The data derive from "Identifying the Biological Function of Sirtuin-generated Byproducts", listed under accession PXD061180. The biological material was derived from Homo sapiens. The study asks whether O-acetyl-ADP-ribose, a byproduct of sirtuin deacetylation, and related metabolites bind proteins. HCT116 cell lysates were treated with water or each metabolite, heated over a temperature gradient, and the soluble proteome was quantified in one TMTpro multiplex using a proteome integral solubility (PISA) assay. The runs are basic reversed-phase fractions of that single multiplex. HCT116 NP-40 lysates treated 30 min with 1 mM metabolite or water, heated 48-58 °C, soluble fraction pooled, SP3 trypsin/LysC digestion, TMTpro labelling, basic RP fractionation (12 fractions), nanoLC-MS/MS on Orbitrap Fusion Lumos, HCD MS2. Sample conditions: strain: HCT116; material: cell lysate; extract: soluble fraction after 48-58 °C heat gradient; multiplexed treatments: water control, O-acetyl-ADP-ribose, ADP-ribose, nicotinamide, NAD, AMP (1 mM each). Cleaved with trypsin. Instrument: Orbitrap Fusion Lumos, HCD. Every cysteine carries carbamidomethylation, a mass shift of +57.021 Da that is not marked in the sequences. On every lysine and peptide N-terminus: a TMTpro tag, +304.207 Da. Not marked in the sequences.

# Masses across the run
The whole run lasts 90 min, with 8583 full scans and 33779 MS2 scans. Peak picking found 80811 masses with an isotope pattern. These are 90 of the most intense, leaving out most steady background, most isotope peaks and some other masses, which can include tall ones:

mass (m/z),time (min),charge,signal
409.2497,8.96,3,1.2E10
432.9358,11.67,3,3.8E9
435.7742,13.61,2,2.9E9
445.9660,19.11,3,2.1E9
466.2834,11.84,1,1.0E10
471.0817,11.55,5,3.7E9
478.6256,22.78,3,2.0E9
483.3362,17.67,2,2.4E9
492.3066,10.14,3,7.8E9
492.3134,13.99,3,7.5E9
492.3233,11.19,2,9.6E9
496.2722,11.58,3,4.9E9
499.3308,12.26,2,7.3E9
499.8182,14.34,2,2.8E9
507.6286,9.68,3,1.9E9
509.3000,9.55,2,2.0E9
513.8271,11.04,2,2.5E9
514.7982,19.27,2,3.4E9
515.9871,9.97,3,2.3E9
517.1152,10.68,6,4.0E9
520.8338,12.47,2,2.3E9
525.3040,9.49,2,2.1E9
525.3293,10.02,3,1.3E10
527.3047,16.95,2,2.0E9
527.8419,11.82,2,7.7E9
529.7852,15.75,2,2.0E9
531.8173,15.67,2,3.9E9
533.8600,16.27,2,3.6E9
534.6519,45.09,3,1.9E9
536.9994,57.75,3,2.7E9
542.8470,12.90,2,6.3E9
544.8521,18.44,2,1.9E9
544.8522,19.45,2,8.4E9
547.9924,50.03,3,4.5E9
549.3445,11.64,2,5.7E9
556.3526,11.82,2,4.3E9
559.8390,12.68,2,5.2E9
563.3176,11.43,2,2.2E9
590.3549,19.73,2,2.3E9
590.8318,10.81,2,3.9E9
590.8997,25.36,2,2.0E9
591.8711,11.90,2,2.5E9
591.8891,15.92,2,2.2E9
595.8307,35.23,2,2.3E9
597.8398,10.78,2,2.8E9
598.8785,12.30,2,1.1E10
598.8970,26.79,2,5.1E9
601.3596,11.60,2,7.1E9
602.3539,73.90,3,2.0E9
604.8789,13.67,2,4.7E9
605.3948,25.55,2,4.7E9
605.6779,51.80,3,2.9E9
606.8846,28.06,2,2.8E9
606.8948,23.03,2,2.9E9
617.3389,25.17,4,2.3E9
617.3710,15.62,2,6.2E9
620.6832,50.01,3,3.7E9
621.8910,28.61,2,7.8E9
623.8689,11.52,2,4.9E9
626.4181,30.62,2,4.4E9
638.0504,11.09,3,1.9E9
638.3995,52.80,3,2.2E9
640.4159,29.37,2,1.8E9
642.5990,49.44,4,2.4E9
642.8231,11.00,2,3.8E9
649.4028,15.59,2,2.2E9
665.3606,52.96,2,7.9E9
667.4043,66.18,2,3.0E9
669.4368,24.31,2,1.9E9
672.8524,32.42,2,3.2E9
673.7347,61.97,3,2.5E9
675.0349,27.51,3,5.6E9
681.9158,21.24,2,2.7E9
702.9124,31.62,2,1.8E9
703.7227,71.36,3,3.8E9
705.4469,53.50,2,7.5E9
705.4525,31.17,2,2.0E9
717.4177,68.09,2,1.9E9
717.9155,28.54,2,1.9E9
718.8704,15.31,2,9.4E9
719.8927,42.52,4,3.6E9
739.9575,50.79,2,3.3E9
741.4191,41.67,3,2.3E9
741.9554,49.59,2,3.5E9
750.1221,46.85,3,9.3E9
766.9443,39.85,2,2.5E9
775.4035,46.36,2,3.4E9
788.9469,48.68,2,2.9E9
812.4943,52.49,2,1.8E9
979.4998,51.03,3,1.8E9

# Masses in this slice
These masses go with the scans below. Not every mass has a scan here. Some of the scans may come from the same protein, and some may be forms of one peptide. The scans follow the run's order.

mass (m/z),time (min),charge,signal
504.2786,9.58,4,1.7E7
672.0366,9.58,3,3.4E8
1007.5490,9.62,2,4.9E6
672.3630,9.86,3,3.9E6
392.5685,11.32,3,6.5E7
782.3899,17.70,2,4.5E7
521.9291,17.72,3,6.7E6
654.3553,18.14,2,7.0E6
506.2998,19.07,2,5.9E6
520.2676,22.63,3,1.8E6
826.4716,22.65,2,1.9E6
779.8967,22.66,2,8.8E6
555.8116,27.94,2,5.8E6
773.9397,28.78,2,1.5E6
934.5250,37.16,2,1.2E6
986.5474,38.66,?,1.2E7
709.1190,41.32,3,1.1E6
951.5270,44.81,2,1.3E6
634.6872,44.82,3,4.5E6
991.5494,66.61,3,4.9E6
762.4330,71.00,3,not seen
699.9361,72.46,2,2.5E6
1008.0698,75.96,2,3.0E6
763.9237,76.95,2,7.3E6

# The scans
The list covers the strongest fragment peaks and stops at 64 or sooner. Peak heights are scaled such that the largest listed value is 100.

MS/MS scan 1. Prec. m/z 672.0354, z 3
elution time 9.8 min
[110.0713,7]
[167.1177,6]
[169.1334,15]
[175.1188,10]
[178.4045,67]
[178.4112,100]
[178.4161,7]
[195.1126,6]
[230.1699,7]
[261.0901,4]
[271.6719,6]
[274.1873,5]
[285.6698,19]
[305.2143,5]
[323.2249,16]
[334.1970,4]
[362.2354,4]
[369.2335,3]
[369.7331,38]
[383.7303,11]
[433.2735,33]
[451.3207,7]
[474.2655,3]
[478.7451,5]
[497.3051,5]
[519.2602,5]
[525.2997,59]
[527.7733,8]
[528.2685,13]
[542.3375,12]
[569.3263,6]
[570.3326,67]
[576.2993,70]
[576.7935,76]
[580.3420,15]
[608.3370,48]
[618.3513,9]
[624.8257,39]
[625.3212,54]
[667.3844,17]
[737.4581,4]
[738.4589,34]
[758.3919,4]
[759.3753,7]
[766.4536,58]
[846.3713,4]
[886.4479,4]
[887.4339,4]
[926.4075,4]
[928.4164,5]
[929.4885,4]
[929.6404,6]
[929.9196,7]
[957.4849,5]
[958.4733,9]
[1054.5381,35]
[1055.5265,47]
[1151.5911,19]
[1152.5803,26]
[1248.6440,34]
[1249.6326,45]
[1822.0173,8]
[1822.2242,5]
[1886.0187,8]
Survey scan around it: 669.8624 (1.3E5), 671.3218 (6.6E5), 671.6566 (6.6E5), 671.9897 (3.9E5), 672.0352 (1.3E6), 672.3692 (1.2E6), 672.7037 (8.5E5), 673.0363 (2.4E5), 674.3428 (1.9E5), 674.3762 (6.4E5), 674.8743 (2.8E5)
Peak annotations:
576.2993 → y10^2
570.3326 → b2
766.4536 → b4
624.8257 → y11^2
1054.5381 → y9
1248.6440 → y11
738.4589 → a4
433.2735 → b1
285.6698 → b2^2
1151.5911 → y10
667.3844 → b3
542.3375 → a2
383.7303 → b4^2
175.1188 → y1
527.7733 → y9^2
110.0713 → Imm-H
274.1873 → y2
305.2143 → whole tag
957.4849 → y8
519.2602 → y9-17^2
334.1970 → b3^2
758.3919 → y6
886.4479 → y7
Possible peptides:
  QHPVPPPAQNQNQVR (secure)
Source protein: Zyxin (ZYX, Q15942)

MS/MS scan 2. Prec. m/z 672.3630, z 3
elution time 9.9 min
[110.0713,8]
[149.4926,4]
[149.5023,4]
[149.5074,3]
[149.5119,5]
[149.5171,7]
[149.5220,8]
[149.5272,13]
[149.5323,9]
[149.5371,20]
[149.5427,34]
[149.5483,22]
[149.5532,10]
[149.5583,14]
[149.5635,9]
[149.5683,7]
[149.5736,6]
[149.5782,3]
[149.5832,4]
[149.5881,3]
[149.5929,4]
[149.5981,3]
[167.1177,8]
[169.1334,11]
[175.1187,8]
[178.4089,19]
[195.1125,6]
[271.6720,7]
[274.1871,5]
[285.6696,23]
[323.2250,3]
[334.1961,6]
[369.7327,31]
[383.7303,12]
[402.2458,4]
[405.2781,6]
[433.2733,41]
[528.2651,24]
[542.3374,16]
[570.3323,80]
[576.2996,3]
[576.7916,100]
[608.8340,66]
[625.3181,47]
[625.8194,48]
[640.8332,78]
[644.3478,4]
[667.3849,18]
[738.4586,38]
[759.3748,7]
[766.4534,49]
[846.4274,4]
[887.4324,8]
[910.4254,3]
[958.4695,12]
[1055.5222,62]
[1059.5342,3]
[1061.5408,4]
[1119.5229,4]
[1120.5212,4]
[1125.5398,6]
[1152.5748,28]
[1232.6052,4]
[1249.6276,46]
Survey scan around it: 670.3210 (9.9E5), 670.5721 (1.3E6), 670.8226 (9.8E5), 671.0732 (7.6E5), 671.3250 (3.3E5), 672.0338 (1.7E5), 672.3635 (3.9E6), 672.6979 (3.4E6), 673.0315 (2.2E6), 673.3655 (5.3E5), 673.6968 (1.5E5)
Compared with scan 1, this peptide measures about 0.98 Da heavier. Shared peaks include that scan's b2, b2^2, b3, b3^2, b4, b4^2, y1 and y2. Moved by the same mass, divided by the ion's charge: scan 1's y6 to 759.3748, y7 to 887.4324, y8 to 958.4695, y9 to 1055.5222, y9^2 to 528.2651.
Peak annotations:
576.7916 → y10^2
570.3323 → b2
1055.5222 → y9
766.4534 → b4
625.8194 → y11^2 M+1
625.3181 → y11^2
1249.6276 → y11
433.2733 → b1
738.4586 → a4
1152.5748 → y10
528.2651 → y9^2
285.6696 → b2^2
667.3849 → b3
542.3374 → a2
958.4695 → y8
383.7303 → b4^2
887.4324 → y7
175.1187 → y1
167.1177 → PP-28 internal
110.0713 → Imm-H
759.3748 → y6
334.1961 → b3^2
405.2781 → a1
195.1125 → PP internal
274.1871 → y2
644.3478 → y5
1232.6052 → y11-17
402.2458 → y3
Possible peptides:
  QHPVPPPAQN[Deamidated]QNQVR (probable)
Source protein: Zyxin (ZYX, Q15942)

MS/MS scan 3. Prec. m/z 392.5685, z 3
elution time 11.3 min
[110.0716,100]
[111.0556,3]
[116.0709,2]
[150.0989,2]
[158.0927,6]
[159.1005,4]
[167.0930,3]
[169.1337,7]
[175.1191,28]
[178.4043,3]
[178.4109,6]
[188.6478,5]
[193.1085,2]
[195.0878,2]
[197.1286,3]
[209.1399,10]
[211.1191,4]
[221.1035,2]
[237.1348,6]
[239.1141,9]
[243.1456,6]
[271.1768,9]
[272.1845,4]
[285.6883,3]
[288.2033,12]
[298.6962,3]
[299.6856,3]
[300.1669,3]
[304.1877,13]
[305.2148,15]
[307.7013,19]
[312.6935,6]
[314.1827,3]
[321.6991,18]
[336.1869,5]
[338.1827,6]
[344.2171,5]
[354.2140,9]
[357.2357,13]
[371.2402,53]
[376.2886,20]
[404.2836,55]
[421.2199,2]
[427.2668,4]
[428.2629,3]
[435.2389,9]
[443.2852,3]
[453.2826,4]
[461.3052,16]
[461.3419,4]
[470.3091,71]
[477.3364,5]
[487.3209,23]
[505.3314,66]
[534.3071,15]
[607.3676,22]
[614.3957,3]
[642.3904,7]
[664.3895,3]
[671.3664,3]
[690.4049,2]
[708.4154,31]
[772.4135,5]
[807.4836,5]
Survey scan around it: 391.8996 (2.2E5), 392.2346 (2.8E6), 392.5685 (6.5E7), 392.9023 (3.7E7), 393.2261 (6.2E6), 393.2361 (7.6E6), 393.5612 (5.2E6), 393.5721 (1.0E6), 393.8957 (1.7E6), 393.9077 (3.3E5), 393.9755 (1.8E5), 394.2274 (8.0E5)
Peak annotations:
110.0716 → Imm-H
470.3091 → y4-64
505.3314 → b2
404.2836 → b1
371.2402 → y3-64
708.4154 → y6-64
175.1191 → y1
487.3209 → b2-18
607.3676 → y5-64
376.2886 → a1
321.6991 → b3^2
305.2148 → whole tag
534.3071 → y4
304.1877 → y5-64^2
288.2033 → y2
209.1399 → HV-28 internal
435.2389 → y3
271.1768 → y2-17
239.1141 → TH internal
642.3904 → b3
158.0927 → y1-17
237.1348 → HV internal
338.1827 → THV internal
312.6935 → b3-18^2
477.3364 → a2
772.4135 → y6
336.1869 → y5^2
211.1191 → TH-28 internal
614.3957 → a3
671.3664 → y5
221.1035 → TH-18 internal
Possible peptides:
  VTHVM[Oxidation]IR (secure)
Source protein: Tyrosine-protein phosphatase non-receptor type 11 (PTPN11, Q06124)

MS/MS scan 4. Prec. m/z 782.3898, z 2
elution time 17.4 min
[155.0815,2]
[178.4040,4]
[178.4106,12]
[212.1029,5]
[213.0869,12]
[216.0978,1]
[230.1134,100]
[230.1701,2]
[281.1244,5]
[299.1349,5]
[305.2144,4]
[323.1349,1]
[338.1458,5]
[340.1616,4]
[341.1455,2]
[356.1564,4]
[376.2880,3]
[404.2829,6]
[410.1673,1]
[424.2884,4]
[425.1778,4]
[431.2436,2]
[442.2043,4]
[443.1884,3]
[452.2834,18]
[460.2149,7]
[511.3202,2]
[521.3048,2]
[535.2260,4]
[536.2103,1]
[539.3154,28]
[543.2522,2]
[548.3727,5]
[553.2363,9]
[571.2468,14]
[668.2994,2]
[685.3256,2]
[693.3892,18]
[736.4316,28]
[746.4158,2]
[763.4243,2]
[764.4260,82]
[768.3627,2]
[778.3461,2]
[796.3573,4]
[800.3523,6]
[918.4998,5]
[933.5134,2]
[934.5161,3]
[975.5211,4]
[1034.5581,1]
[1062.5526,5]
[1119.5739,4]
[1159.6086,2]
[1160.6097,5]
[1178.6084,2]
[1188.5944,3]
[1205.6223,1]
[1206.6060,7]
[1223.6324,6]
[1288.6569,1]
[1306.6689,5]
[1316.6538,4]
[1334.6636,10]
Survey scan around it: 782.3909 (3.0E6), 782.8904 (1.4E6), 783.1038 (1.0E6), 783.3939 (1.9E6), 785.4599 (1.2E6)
Peak annotations:
230.1134 → y2
764.4260 → b5
539.3154 → b2
736.4316 → a5
693.3892 → b4
452.2834 → b1
571.2468 → y6-18
213.0869 → y2-17
1334.6636 → b12
1206.6060 → b11
800.3523 → y9
1306.6689 → a12
212.1029 → y2-18
299.1349 → PGGS internal
1062.5526 → b9
918.4998 → b7
340.1616 → y3-18
424.2884 → a1
356.1564 → PGGSG internal
975.5211 → b8
305.2144 → whole tag
1316.6538 → b12-18
1119.5739 → b10
1188.5944 → b11-18
443.1884 → PGGSGS internal
511.3202 → a2
1178.6084 → a11
341.1455 → y3-17
521.3048 → b2-18
155.0815 → PG internal
746.4158 → b5-18
1034.5581 → a9
216.0978 → SQ internal
Possible peptides:
  FSPGAPGGSGSQPN (secure)
Source protein: Zyxin (ZYX, Q15942)

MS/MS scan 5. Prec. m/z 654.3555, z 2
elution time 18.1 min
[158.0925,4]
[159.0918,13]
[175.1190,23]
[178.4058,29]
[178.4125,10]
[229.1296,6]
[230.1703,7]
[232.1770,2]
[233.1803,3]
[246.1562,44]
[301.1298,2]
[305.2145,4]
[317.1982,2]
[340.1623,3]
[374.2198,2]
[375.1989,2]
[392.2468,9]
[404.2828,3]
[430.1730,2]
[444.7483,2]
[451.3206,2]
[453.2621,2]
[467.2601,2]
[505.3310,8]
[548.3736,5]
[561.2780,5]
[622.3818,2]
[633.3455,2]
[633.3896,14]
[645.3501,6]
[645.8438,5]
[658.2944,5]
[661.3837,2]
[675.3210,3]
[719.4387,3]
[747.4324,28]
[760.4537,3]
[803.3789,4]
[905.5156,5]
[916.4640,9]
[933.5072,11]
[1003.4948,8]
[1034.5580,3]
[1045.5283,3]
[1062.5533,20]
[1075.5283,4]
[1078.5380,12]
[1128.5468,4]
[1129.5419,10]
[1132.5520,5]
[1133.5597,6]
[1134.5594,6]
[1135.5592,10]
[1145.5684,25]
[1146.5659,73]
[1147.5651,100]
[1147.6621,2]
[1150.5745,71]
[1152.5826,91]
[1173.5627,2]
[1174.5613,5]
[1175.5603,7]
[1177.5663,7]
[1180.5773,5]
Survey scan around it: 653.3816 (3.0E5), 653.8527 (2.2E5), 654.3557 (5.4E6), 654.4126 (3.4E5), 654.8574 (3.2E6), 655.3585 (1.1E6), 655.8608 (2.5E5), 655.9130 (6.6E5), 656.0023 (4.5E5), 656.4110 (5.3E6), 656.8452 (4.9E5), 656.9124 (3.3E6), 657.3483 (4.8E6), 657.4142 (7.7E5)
Peak annotations:
246.1562 → y2
747.4324 → b4
175.1190 → y1
1062.5533 → b6
633.3896 → b3
159.0918 → Imm-W
933.5072 → b5
392.2468 → b1
916.4640 → y7
505.3310 → b2
645.3501 → precursor-18^2
229.1296 → y2-17
561.2780 → y4
905.5156 → a5
658.2944 → y5-17
645.8438 → precursor-17^2
305.2145 → whole tag
158.0925 → y1-17
803.3789 → y6
675.3210 → y5
1034.5580 → a6
1045.5283 → b6-17
719.4387 → a4
375.1989 → y3
430.1730 → NWE internal
Possible peptides:
  SLQNWEAR (secure)
Source protein: Glutathione synthetase (GSS, P48637)

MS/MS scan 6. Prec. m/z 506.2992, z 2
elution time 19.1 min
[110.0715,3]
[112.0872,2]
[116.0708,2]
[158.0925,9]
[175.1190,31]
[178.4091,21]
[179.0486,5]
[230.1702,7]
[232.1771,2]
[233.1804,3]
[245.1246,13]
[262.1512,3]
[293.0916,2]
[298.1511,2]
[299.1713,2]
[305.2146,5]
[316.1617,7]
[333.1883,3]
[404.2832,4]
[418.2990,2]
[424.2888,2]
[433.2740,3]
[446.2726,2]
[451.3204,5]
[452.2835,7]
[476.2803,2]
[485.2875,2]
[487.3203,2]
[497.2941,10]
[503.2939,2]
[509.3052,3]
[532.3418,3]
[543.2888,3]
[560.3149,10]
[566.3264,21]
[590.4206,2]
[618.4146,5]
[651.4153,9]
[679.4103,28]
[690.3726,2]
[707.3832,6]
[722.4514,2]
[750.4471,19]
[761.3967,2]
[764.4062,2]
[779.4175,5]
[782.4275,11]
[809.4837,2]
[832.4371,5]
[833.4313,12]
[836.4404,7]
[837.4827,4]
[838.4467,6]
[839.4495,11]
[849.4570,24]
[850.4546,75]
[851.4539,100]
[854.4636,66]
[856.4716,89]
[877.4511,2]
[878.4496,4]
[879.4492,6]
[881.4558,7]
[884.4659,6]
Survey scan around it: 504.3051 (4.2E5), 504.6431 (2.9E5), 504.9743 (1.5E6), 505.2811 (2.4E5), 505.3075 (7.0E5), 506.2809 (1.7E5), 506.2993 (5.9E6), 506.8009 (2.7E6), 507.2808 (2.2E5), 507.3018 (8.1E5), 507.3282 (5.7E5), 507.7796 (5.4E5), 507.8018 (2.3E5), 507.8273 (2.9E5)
Peak annotations:
175.1190 → y1
679.4103 → b4
566.3264 → b3
750.4471 → b5
245.1246 → y2-17
497.2941 → precursor-18^2
560.3149 → y6
158.0925 → y1-17
651.4153 → a4
452.2835 → b1
316.1617 → y3-17
305.2146 → whole tag
837.4827 → b6
333.1883 → y3
262.1512 → y2
509.3052 → b2
543.2888 → y6-17
424.2888 → a1
485.2875 → y5-18
446.2726 → y4
722.4514 → a5
809.4837 → a6
112.0872 → Imm-R-17
299.1713 → GGLA internal
503.2939 → y5
Possible peptides:
  FGGLASR (secure)
Source protein: Glutathione synthetase (GSS, P48637)

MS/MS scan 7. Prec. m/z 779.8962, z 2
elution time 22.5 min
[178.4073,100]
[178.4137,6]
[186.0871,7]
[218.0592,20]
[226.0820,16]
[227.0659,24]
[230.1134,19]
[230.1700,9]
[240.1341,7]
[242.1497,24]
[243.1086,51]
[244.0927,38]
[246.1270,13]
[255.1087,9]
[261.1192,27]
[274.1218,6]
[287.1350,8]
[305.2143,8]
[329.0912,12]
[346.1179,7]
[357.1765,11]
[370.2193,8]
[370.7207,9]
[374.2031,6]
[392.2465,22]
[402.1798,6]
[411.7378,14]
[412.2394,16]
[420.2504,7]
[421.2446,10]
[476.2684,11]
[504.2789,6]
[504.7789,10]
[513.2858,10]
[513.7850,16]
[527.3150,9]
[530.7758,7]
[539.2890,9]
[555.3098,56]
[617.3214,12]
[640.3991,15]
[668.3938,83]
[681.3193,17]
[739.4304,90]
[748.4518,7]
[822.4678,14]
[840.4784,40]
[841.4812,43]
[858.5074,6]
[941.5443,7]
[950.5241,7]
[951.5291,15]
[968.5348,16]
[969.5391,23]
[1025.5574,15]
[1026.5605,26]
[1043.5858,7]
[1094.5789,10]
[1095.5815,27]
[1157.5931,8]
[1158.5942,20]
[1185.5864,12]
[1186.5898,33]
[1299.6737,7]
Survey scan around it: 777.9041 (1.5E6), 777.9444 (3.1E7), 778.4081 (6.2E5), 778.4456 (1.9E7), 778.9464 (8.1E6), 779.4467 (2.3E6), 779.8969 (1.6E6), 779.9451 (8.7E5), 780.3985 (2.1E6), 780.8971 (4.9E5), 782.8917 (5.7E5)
Peak annotations:
739.4304 → b4
668.3938 → b3
555.3098 → b2
243.1086 → y2-18
841.4812 → b5 M+1
840.4784 → b5
244.0927 → y2-17
261.1192 → y2
392.2465 → b1
968.5348 → b6
1025.5574 → b7
640.3991 → a3
822.4678 → b5-18
1185.5864 → b8
357.1765 → y3-17
527.3150 → a2
1157.5931 → a8
305.2143 → whole tag
287.1350 → TQG internal
346.1179 → QGC internal
950.5241 → b6-18
374.2031 → y3
402.1798 → CLQ internal
Possible peptides:
  SYIATQGCLQN (secure)
Source protein: Tyrosine-protein phosphatase non-receptor type 11 (PTPN11, Q06124)

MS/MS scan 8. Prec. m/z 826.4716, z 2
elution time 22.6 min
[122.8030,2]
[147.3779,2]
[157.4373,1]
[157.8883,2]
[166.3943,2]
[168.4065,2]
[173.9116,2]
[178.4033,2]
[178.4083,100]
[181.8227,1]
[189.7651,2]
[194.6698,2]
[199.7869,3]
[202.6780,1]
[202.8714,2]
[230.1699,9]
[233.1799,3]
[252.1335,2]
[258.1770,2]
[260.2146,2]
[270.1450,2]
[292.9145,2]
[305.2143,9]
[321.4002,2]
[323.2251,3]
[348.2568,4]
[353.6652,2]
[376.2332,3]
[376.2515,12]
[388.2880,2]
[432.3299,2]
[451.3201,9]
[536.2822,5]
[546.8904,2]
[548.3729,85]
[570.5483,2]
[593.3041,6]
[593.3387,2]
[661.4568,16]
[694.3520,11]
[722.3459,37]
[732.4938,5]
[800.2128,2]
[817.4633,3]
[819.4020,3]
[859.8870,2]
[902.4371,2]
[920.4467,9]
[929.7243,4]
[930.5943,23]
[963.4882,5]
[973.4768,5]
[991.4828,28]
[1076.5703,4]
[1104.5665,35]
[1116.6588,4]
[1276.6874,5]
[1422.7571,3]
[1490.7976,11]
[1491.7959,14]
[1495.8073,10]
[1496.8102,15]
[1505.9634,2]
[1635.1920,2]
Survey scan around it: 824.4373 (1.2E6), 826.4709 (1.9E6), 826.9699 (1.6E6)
Peak annotations:
548.3729 → y2
722.3459 → b4
1104.5665 → b8
991.4828 → b7
930.5943 → y6
661.4568 → y3
376.2515 → b1
694.3520 → a4
451.3201 → y1
920.4467 → b6
305.2143 → whole tag
593.3041 → b3
732.4938 → y4
536.2822 → b2
973.4768 → b7-18
1276.6874 → y9
963.4882 → a7
348.2568 → a1
1076.5703 → a8
1116.6588 → y8
817.4633 → precursor-18^2
819.4020 → b5
902.4371 → b6-18
252.1335 → PTA-18 internal
270.1450 → PTA internal
Possible peptides:
  ACGEPTALPK (secure)
Source protein: FHF complex subunit HOOK-interacting protein 2B (FHIP2B, Q86V87)

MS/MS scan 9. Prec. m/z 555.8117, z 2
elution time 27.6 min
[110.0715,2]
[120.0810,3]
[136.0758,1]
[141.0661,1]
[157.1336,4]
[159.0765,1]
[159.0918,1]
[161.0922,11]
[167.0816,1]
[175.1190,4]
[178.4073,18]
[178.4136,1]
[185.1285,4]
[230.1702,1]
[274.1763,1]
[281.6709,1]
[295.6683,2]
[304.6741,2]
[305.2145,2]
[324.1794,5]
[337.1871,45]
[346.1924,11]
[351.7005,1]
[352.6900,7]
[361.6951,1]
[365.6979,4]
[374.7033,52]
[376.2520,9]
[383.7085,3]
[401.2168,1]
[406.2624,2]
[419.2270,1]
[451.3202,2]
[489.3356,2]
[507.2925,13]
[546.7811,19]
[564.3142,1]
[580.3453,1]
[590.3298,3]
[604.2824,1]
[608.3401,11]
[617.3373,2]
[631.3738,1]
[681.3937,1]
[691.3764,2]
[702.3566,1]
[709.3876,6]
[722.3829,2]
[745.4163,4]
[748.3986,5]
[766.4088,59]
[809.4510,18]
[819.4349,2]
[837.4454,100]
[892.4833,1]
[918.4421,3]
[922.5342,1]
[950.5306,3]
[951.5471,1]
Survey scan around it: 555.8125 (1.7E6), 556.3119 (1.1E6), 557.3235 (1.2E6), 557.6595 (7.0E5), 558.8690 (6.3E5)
Peak annotations:
837.4454 → b6
766.4088 → b5
809.4510 → a6
507.2925 → b2
161.0922 → y2
608.3401 → b3
376.2520 → b1
709.3876 → b4
748.3986 → b5-18
157.1336 → AI-28 internal
185.1285 → AI internal
590.3298 → b3-18
950.5306 → b7
691.3764 → b4-18
819.4349 → b6-18
305.2145 → whole tag
922.5342 → a7
274.1763 → y3
141.0661 → TG-18 internal
580.3453 → a3
681.3937 → a4
159.0765 → TG internal
Possible peptides:
  AMTTGAIAA (secure)
Source protein: Proteasome subunit beta type-1 (PSMB1, P20618)

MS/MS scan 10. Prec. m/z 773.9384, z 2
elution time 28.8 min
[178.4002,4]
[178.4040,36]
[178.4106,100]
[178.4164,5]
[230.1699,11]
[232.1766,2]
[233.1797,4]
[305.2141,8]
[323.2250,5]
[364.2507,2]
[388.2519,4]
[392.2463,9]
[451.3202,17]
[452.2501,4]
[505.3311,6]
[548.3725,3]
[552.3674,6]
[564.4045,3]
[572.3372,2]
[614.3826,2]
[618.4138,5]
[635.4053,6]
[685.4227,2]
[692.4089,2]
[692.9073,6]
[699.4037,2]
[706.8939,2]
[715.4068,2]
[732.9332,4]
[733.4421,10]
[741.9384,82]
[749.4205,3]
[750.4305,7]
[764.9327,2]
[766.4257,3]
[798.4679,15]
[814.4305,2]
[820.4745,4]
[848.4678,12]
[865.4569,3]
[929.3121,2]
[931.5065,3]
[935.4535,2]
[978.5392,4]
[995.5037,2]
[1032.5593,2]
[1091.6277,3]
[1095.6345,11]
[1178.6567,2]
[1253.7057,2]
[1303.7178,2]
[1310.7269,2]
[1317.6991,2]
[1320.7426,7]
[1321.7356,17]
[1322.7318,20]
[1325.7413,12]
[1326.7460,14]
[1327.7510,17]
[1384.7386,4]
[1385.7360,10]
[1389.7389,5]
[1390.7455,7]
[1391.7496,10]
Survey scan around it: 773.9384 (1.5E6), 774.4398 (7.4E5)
Peak annotations:
741.9384 → precursor-64^2
451.3202 → y1
848.4678 → b5
733.4421 → b4
392.2463 → b1
305.2141 → whole tag
750.4305 → y4-64
635.4053 → y3-64
552.3674 → y2
505.3311 → b2
618.4138 → b3
978.5392 → y6-64
820.4745 → a5
865.4569 → y5-64
1091.6277 → y7-64
931.5065 → b6-64
814.4305 → y4
699.4037 → y3
364.2507 → a1
995.5037 → b6
764.9327 → precursor-18^2
1032.5593 → b7-64
Possible peptides:
  SLLDDM[Oxidation]TK (probable)
Source protein: Zyxin (ZYX, Q15942)

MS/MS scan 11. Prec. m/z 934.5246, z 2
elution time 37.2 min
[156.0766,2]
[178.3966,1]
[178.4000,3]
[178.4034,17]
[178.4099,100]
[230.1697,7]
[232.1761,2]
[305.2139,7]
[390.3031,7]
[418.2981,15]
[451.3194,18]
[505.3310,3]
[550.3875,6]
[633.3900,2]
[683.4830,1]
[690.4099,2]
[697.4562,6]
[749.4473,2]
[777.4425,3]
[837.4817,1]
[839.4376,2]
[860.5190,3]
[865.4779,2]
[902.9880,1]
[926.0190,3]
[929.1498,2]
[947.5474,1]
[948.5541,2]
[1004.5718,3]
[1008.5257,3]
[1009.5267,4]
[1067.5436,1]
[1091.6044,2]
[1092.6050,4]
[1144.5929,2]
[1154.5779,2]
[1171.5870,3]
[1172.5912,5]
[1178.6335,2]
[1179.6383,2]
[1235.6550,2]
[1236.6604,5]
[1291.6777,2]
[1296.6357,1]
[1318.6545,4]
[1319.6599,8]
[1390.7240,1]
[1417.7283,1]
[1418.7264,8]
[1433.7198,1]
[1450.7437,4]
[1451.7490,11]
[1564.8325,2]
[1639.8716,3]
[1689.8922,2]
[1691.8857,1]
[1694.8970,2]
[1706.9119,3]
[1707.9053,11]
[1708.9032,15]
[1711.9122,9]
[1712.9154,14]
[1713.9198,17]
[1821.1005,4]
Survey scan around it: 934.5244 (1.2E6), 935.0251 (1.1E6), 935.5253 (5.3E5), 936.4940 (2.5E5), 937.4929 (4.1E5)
Peak annotations:
451.3194 → y1
418.2981 → b1
390.3031 → a1
305.2139 → whole tag
550.3875 → y2
697.4562 → y3
1009.5267 → b8 M+1
1318.6545 → b10
1450.7437 → y11
1008.5257 → b8
860.5190 → y4
505.3310 → b2
777.4425 → b5
1171.5870 → b9
1004.5718 → y6
690.4099 → b4
1091.6044 → y7
1179.6383 → y8 M+1
633.3900 → b3
749.4473 → a5
1235.6550 → y9
1178.6335 → y8
1433.7198 → y11-17
1417.7283 → b11
947.5474 → y5
Possible peptides:
  ISQGSSGSYFVK (secure)
Source protein: Phosphatidylinositol 4-kinase type 2-beta (PI4K2B, Q8TCG2)

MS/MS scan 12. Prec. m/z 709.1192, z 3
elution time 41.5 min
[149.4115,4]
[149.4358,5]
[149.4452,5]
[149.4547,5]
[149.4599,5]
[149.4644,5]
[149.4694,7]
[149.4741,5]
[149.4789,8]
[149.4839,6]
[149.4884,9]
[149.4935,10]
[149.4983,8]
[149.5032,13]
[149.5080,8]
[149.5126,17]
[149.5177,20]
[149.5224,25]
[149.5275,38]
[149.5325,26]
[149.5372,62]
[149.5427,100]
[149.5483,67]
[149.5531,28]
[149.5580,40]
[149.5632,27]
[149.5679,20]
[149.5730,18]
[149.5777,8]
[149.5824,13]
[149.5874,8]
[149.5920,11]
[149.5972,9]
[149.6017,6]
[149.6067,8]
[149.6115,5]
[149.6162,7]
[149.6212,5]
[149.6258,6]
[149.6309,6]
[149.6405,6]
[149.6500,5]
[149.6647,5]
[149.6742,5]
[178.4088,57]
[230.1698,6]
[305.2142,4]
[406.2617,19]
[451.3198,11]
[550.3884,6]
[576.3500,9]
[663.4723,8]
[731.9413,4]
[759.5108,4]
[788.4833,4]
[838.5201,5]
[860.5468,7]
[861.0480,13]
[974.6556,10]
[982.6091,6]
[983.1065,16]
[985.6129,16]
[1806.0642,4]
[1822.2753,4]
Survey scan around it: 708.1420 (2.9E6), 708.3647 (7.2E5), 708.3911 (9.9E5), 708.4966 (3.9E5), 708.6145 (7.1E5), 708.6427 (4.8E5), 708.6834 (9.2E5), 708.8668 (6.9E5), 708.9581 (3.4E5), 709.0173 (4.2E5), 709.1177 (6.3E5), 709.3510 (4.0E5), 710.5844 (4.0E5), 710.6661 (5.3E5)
Peak annotations:
406.2617 → b1
861.0480 → y10^2 M+1
451.3198 → y1
974.6556 → y6
576.3500 → b5^2
663.4723 → y3
860.5468 → y10^2
550.3884 → y2
731.9413 → b8^2
788.4833 → b9^2
305.2142 → whole tag
Possible peptides:
  TPESKPTILVK (probable)
Source protein: RRP15-like protein (RRP15, Q9Y3B9)

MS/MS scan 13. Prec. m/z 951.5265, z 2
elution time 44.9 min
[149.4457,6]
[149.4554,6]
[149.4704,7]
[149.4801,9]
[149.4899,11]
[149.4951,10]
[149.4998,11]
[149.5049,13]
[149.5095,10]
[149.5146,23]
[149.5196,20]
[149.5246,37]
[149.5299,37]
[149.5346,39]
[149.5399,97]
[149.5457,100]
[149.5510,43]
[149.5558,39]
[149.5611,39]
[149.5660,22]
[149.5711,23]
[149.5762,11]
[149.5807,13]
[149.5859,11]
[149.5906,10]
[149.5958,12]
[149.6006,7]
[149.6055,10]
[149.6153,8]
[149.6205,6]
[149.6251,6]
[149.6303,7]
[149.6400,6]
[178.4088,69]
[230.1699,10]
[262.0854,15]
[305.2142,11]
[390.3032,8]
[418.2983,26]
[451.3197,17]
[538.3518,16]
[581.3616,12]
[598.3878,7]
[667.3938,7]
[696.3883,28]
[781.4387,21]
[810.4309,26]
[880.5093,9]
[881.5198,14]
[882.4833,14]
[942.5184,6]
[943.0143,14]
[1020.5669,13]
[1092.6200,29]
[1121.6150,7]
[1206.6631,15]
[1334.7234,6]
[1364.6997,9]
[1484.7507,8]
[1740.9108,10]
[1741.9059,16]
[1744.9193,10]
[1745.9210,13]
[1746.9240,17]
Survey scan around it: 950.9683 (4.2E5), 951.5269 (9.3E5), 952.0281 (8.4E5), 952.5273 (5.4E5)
Peak annotations:
1092.6200 → y7
696.3883 → b3
810.4309 → b4
418.2983 → b1
781.4387 → y4
451.3197 → y1
538.3518 → y2
1206.6631 → y8
882.4833 → y5
943.0143 → precursor-17^2
1020.5669 → b6
581.3616 → b2
305.2142 → whole tag
1364.6997 → b9
1484.7507 → y10
390.3032 → a1
667.3938 → y3
1121.6150 → b7
942.5184 → precursor-18^2
Possible peptides:
  LYDNPLTNESK (secure)
Source protein: N-alpha-acetyltransferase 16, NatA auxiliary subunit (NAA16, Q6N069)

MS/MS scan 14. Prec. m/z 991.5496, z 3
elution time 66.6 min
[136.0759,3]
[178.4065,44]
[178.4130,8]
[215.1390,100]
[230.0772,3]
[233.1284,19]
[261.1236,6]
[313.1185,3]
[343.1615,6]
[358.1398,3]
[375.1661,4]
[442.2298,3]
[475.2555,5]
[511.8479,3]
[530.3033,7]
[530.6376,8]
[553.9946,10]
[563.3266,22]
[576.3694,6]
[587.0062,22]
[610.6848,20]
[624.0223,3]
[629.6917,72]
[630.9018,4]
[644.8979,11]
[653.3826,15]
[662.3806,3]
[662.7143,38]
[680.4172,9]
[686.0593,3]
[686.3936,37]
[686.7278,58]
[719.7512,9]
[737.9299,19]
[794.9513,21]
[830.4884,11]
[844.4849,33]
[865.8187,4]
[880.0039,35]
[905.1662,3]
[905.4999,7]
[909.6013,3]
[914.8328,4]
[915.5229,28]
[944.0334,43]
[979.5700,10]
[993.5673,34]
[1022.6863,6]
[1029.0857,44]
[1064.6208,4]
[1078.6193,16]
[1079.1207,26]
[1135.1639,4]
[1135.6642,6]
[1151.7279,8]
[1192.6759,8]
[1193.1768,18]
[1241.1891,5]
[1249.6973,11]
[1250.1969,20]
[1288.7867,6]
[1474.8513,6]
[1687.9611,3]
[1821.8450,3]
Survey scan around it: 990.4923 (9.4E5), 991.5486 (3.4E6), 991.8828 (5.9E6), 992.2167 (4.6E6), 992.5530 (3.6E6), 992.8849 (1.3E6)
Peak annotations:
215.1390 → y2
1029.0857 → b16^2
944.0334 → b14^2
880.0039 → b12^2
993.5673 → b15^2
844.4849 → b11^2
915.5229 → b13^2
1079.1207 → b17^2 M+1
794.9513 → b10^2
1250.1969 → b20^2 M+1
233.1284 → PY-28 internal
737.9299 → b8^2
1193.1768 → b19^2 M+1
1078.6193 → b17^2
1249.6973 → b20^2
644.8979 → b6^2
680.4172 → b7^2
1192.6759 → b19^2
1151.7279 → b5
343.1615 → LDN internal
1474.8513 → b8
261.1236 → PY internal
1135.6642 → b18^2 M+1
1288.7867 → b6
576.3694 → b5^2
1022.6863 → b4
475.2555 → y4
1241.1891 → b20-17^2
375.1661 → NPY internal
1135.1639 → b18^2
136.0759 → Imm-Y
511.8479 → b4^2
1687.9611 → b11
909.6013 → b3
442.2298 → VLDN internal
230.0772 → DN internal
Possible peptides:
  TKAIEHADGGVAAGVAVLDNPYPV (secure)
Source protein: Glutathione synthetase (GSS, P48637)

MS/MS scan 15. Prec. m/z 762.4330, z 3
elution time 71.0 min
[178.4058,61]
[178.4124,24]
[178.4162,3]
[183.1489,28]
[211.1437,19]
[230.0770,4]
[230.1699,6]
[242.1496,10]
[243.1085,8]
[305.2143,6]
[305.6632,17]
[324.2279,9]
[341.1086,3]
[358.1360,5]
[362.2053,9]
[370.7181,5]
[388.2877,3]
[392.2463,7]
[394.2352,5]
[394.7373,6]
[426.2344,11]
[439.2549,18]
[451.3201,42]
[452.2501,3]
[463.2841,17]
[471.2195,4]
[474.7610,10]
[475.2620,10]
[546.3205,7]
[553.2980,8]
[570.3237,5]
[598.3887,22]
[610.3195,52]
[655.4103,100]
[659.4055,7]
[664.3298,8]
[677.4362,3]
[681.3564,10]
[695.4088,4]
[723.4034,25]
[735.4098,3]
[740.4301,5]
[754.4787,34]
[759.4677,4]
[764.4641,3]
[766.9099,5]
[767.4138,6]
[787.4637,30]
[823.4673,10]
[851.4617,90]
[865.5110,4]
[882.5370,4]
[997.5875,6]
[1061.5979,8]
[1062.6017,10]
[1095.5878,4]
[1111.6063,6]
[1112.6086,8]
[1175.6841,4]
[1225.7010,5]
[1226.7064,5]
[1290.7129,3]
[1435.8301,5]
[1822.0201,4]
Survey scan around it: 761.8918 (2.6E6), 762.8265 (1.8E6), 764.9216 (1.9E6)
Peak annotations:
655.4103 → y3
851.4617 → b5
610.3195 → b3
451.3201 → y1
754.4787 → y4
787.4637 → b5-64
183.1489 → PL-28 internal
723.4034 → b4
598.3887 → y2
211.1437 → PL internal
439.2549 → PLLD internal
463.2841 → b2
1062.6017 → b7 M+1
681.3564 → PLLDNQ internal
823.4673 → a5
242.1496 → LQ internal
324.2279 → PLL internal
553.2980 → PLLDN internal
1061.5979 → b7
243.1085 → NQ internal
1112.6086 → y7 M+1
546.3205 → b3-64
392.2463 → b1
659.4055 → b4-64
305.2143 → whole tag
1111.6063 → y7
358.1360 → DNQ internal
865.5110 → y5-17
471.2195 → LDNQ internal
230.0770 → DN internal
882.5370 → y5
695.4088 → a4
Possible peptides:
  SAM[Oxidation]LQPLLDNQVGFK (secure)
Source protein: Proteasome subunit beta type-1 (PSMB1, P20618)

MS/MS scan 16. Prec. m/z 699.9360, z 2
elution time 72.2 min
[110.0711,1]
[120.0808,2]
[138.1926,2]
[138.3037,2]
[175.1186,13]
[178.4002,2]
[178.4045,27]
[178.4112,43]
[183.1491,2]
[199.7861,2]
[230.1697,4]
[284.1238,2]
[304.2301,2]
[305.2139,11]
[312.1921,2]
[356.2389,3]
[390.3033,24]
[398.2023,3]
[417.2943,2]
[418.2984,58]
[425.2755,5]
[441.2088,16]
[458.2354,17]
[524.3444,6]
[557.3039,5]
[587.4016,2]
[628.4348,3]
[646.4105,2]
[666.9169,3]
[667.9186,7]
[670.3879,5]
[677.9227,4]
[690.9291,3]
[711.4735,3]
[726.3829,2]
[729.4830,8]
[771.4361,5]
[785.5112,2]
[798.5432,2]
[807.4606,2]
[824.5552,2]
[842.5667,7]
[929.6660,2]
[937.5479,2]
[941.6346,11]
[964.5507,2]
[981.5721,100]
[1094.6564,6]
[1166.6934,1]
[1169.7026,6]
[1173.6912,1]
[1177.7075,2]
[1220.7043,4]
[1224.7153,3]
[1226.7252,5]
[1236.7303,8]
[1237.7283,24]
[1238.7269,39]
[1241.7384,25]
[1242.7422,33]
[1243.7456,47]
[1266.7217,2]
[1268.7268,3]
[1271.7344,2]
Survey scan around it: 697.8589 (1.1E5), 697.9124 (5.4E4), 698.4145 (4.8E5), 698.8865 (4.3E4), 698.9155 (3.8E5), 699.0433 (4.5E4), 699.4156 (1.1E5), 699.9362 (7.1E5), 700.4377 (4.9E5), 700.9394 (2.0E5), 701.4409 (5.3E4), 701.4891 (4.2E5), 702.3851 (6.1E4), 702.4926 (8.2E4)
Peak annotations:
981.5721 → y9
418.2984 → b1
390.3033 → a1
458.2354 → y4
441.2088 → y4-17
175.1186 → y1
305.2139 → whole tag
941.6346 → b6
729.4830 → b4
842.5667 → b5
524.3444 → PLTLV internal
425.2755 → PLTL internal
771.4361 → y7
557.3039 → y5
670.3879 → y6
628.4348 → b3
690.9291 → precursor-18^2
711.4735 → b4-18
284.1238 → PGE internal
824.5552 → b5-18
964.5507 → y9-17
312.1921 → PLT internal
Possible peptides:
  LPLTLVPGER (secure)
Source protein: N-alpha-acetyltransferase 16, NatA auxiliary subunit (NAA16, Q6N069)

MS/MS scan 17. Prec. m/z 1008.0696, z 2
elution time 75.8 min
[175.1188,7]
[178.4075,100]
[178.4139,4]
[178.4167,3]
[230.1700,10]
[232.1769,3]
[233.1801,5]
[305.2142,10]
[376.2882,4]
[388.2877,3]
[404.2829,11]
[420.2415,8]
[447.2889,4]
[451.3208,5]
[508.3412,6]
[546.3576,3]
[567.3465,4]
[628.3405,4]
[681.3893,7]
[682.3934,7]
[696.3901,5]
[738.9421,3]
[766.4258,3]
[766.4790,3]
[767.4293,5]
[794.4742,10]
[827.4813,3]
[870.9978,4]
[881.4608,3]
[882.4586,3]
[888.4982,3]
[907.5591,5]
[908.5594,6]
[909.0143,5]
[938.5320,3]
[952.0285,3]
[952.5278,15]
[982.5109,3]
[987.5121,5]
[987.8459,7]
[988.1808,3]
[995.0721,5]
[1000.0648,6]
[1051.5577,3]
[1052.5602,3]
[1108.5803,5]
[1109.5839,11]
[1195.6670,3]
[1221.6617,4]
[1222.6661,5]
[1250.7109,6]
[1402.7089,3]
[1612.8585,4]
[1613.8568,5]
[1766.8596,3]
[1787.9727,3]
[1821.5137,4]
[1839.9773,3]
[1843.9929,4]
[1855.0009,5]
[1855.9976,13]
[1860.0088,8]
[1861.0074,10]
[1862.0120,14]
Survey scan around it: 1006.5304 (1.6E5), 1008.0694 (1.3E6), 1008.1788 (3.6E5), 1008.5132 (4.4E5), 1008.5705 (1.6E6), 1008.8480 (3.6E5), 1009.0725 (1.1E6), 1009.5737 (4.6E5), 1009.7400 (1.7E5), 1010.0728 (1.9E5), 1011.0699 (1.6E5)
Peak annotations:
404.2829 → b1
305.2142 → whole tag
794.4742 → b4
681.3893 → b3
508.3412 → y2
1108.5803 → y8
1222.6661 → y9 M+1
907.5591 → b5
451.3208 → y1
376.2882 → a1
1221.6617 → y9
567.3465 → b2
882.4586 → y5 M+1
881.4608 → y5
766.4790 → a4
1052.5602 → y7 M+1
1051.5577 → y7
766.4258 → y4
Possible peptides:
  VYNIIGGLDEEGK (secure)
Source protein: Proteasome subunit beta type-1 (PSMB1, P20618)

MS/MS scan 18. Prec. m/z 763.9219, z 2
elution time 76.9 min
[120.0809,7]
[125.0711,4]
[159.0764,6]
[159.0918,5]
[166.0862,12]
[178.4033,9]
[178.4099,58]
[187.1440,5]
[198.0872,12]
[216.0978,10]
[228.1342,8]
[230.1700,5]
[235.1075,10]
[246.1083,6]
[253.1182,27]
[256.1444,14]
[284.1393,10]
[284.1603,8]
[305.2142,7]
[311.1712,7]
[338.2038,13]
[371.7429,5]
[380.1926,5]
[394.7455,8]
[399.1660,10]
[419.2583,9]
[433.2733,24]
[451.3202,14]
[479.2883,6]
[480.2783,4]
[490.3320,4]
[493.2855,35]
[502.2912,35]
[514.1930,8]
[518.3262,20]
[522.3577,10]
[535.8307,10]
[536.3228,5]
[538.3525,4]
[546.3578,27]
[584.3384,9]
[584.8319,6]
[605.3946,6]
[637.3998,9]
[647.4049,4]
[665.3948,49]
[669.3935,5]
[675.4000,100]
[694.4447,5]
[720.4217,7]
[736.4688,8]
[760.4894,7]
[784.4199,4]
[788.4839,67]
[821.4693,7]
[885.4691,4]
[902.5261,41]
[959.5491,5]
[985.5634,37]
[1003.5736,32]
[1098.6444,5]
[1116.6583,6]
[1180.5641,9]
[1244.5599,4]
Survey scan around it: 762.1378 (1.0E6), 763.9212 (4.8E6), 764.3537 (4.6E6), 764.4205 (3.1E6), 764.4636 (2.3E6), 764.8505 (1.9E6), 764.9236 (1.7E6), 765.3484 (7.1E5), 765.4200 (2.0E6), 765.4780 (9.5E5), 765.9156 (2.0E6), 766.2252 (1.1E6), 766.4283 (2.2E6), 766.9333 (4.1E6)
Peak annotations:
675.4000 → b3
788.4839 → b4
902.5261 → b5
985.5634 → b6-18
1003.5736 → b6
546.3578 → b2
253.1182 → y2
433.2733 → b1
166.0862 → y1
198.0872 → NT-18 internal
216.0978 → NT internal
235.1075 → y2-18
228.1342 → IN internal
305.2142 → whole tag
120.0809 → Imm-F
760.4894 → a4
159.0764 → SA internal
246.1083 → SAS internal
1116.6583 → b7
1098.6444 → b7-18
647.4049 → a3
Possible peptides:
  QIEINTISASF (secure)
Source protein: Glutathione synthetase (GSS, P48637)

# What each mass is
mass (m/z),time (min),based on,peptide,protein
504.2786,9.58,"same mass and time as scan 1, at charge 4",QHPVPPPAQNQNQVR,ZYX
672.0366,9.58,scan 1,QHPVPPPAQNQNQVR,ZYX
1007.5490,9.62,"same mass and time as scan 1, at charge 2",QHPVPPPAQNQNQVR,ZYX
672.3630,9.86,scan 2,QHPVPPPAQN[Deamidated]QNQVR,ZYX
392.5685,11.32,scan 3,VTHVM[Oxidation]IR,PTPN11
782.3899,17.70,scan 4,FSPGAPGGSGSQPN,ZYX
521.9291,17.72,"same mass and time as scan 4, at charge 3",FSPGAPGGSGSQPN,ZYX
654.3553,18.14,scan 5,SLQNWEAR,GSS
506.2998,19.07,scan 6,FGGLASR,GSS
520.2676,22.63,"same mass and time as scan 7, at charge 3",SYIATQGCLQN,PTPN11
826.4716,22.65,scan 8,ACGEPTALPK,FHIP2B
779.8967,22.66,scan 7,SYIATQGCLQN,PTPN11
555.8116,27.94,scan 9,AMTTGAIAA,PSMB1
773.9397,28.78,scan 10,SLLDDM[Oxidation]TK,ZYX
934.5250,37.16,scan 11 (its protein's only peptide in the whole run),ISQGSSGSYFVK,PI4K2B (rests on one peptide)
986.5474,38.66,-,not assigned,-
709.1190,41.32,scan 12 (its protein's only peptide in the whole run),TPESKPTILVK,RRP15 (rests on one peptide)
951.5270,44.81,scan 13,LYDNPLTNESK,NAA16
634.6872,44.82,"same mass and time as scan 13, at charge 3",LYDNPLTNESK,NAA16
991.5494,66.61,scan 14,TKAIEHADGGVAAGVAVLDNPYPV,GSS
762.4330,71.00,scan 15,SAM[Oxidation]LQPLLDNQVGFK,PSMB1
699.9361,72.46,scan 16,LPLTLVPGER,NAA16
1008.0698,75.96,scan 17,VYNIIGGLDEEGK,PSMB1
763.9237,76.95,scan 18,QIEINTISASF,GSS

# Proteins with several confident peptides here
- Scans 1, 2, 4 and 10: 3 peptides of Zyxin (ZYX, Q15942). These scans cover residues 153-160, 280-293 and 329-343 of its 572 residues.
- Scans 3 and 7: 2 peptides of Tyrosine-protein phosphatase non-receptor type 11 (PTPN11, Q06124). These scans cover residues 167-173 and 326-336 of its 593 residues.
- Scans 5, 6, 14 and 18: 4 peptides of Glutathione synthetase (GSS, P48637). These scans cover residues 142-158, 276-283 and 451-474 of its 474 residues.
- Scans 9, 15 and 17: 3 peptides of Proteasome subunit beta type-1 (PSMB1, P20618). These scans cover residues 110-118, 134-146 and 170-184 of its 241 residues.
- Scans 13 and 16: 2 peptides of N-alpha-acetyltransferase 16, NatA auxiliary subunit (NAA16, Q6N069). These scans cover residues 296-305 and 568-578 of its 864 residues.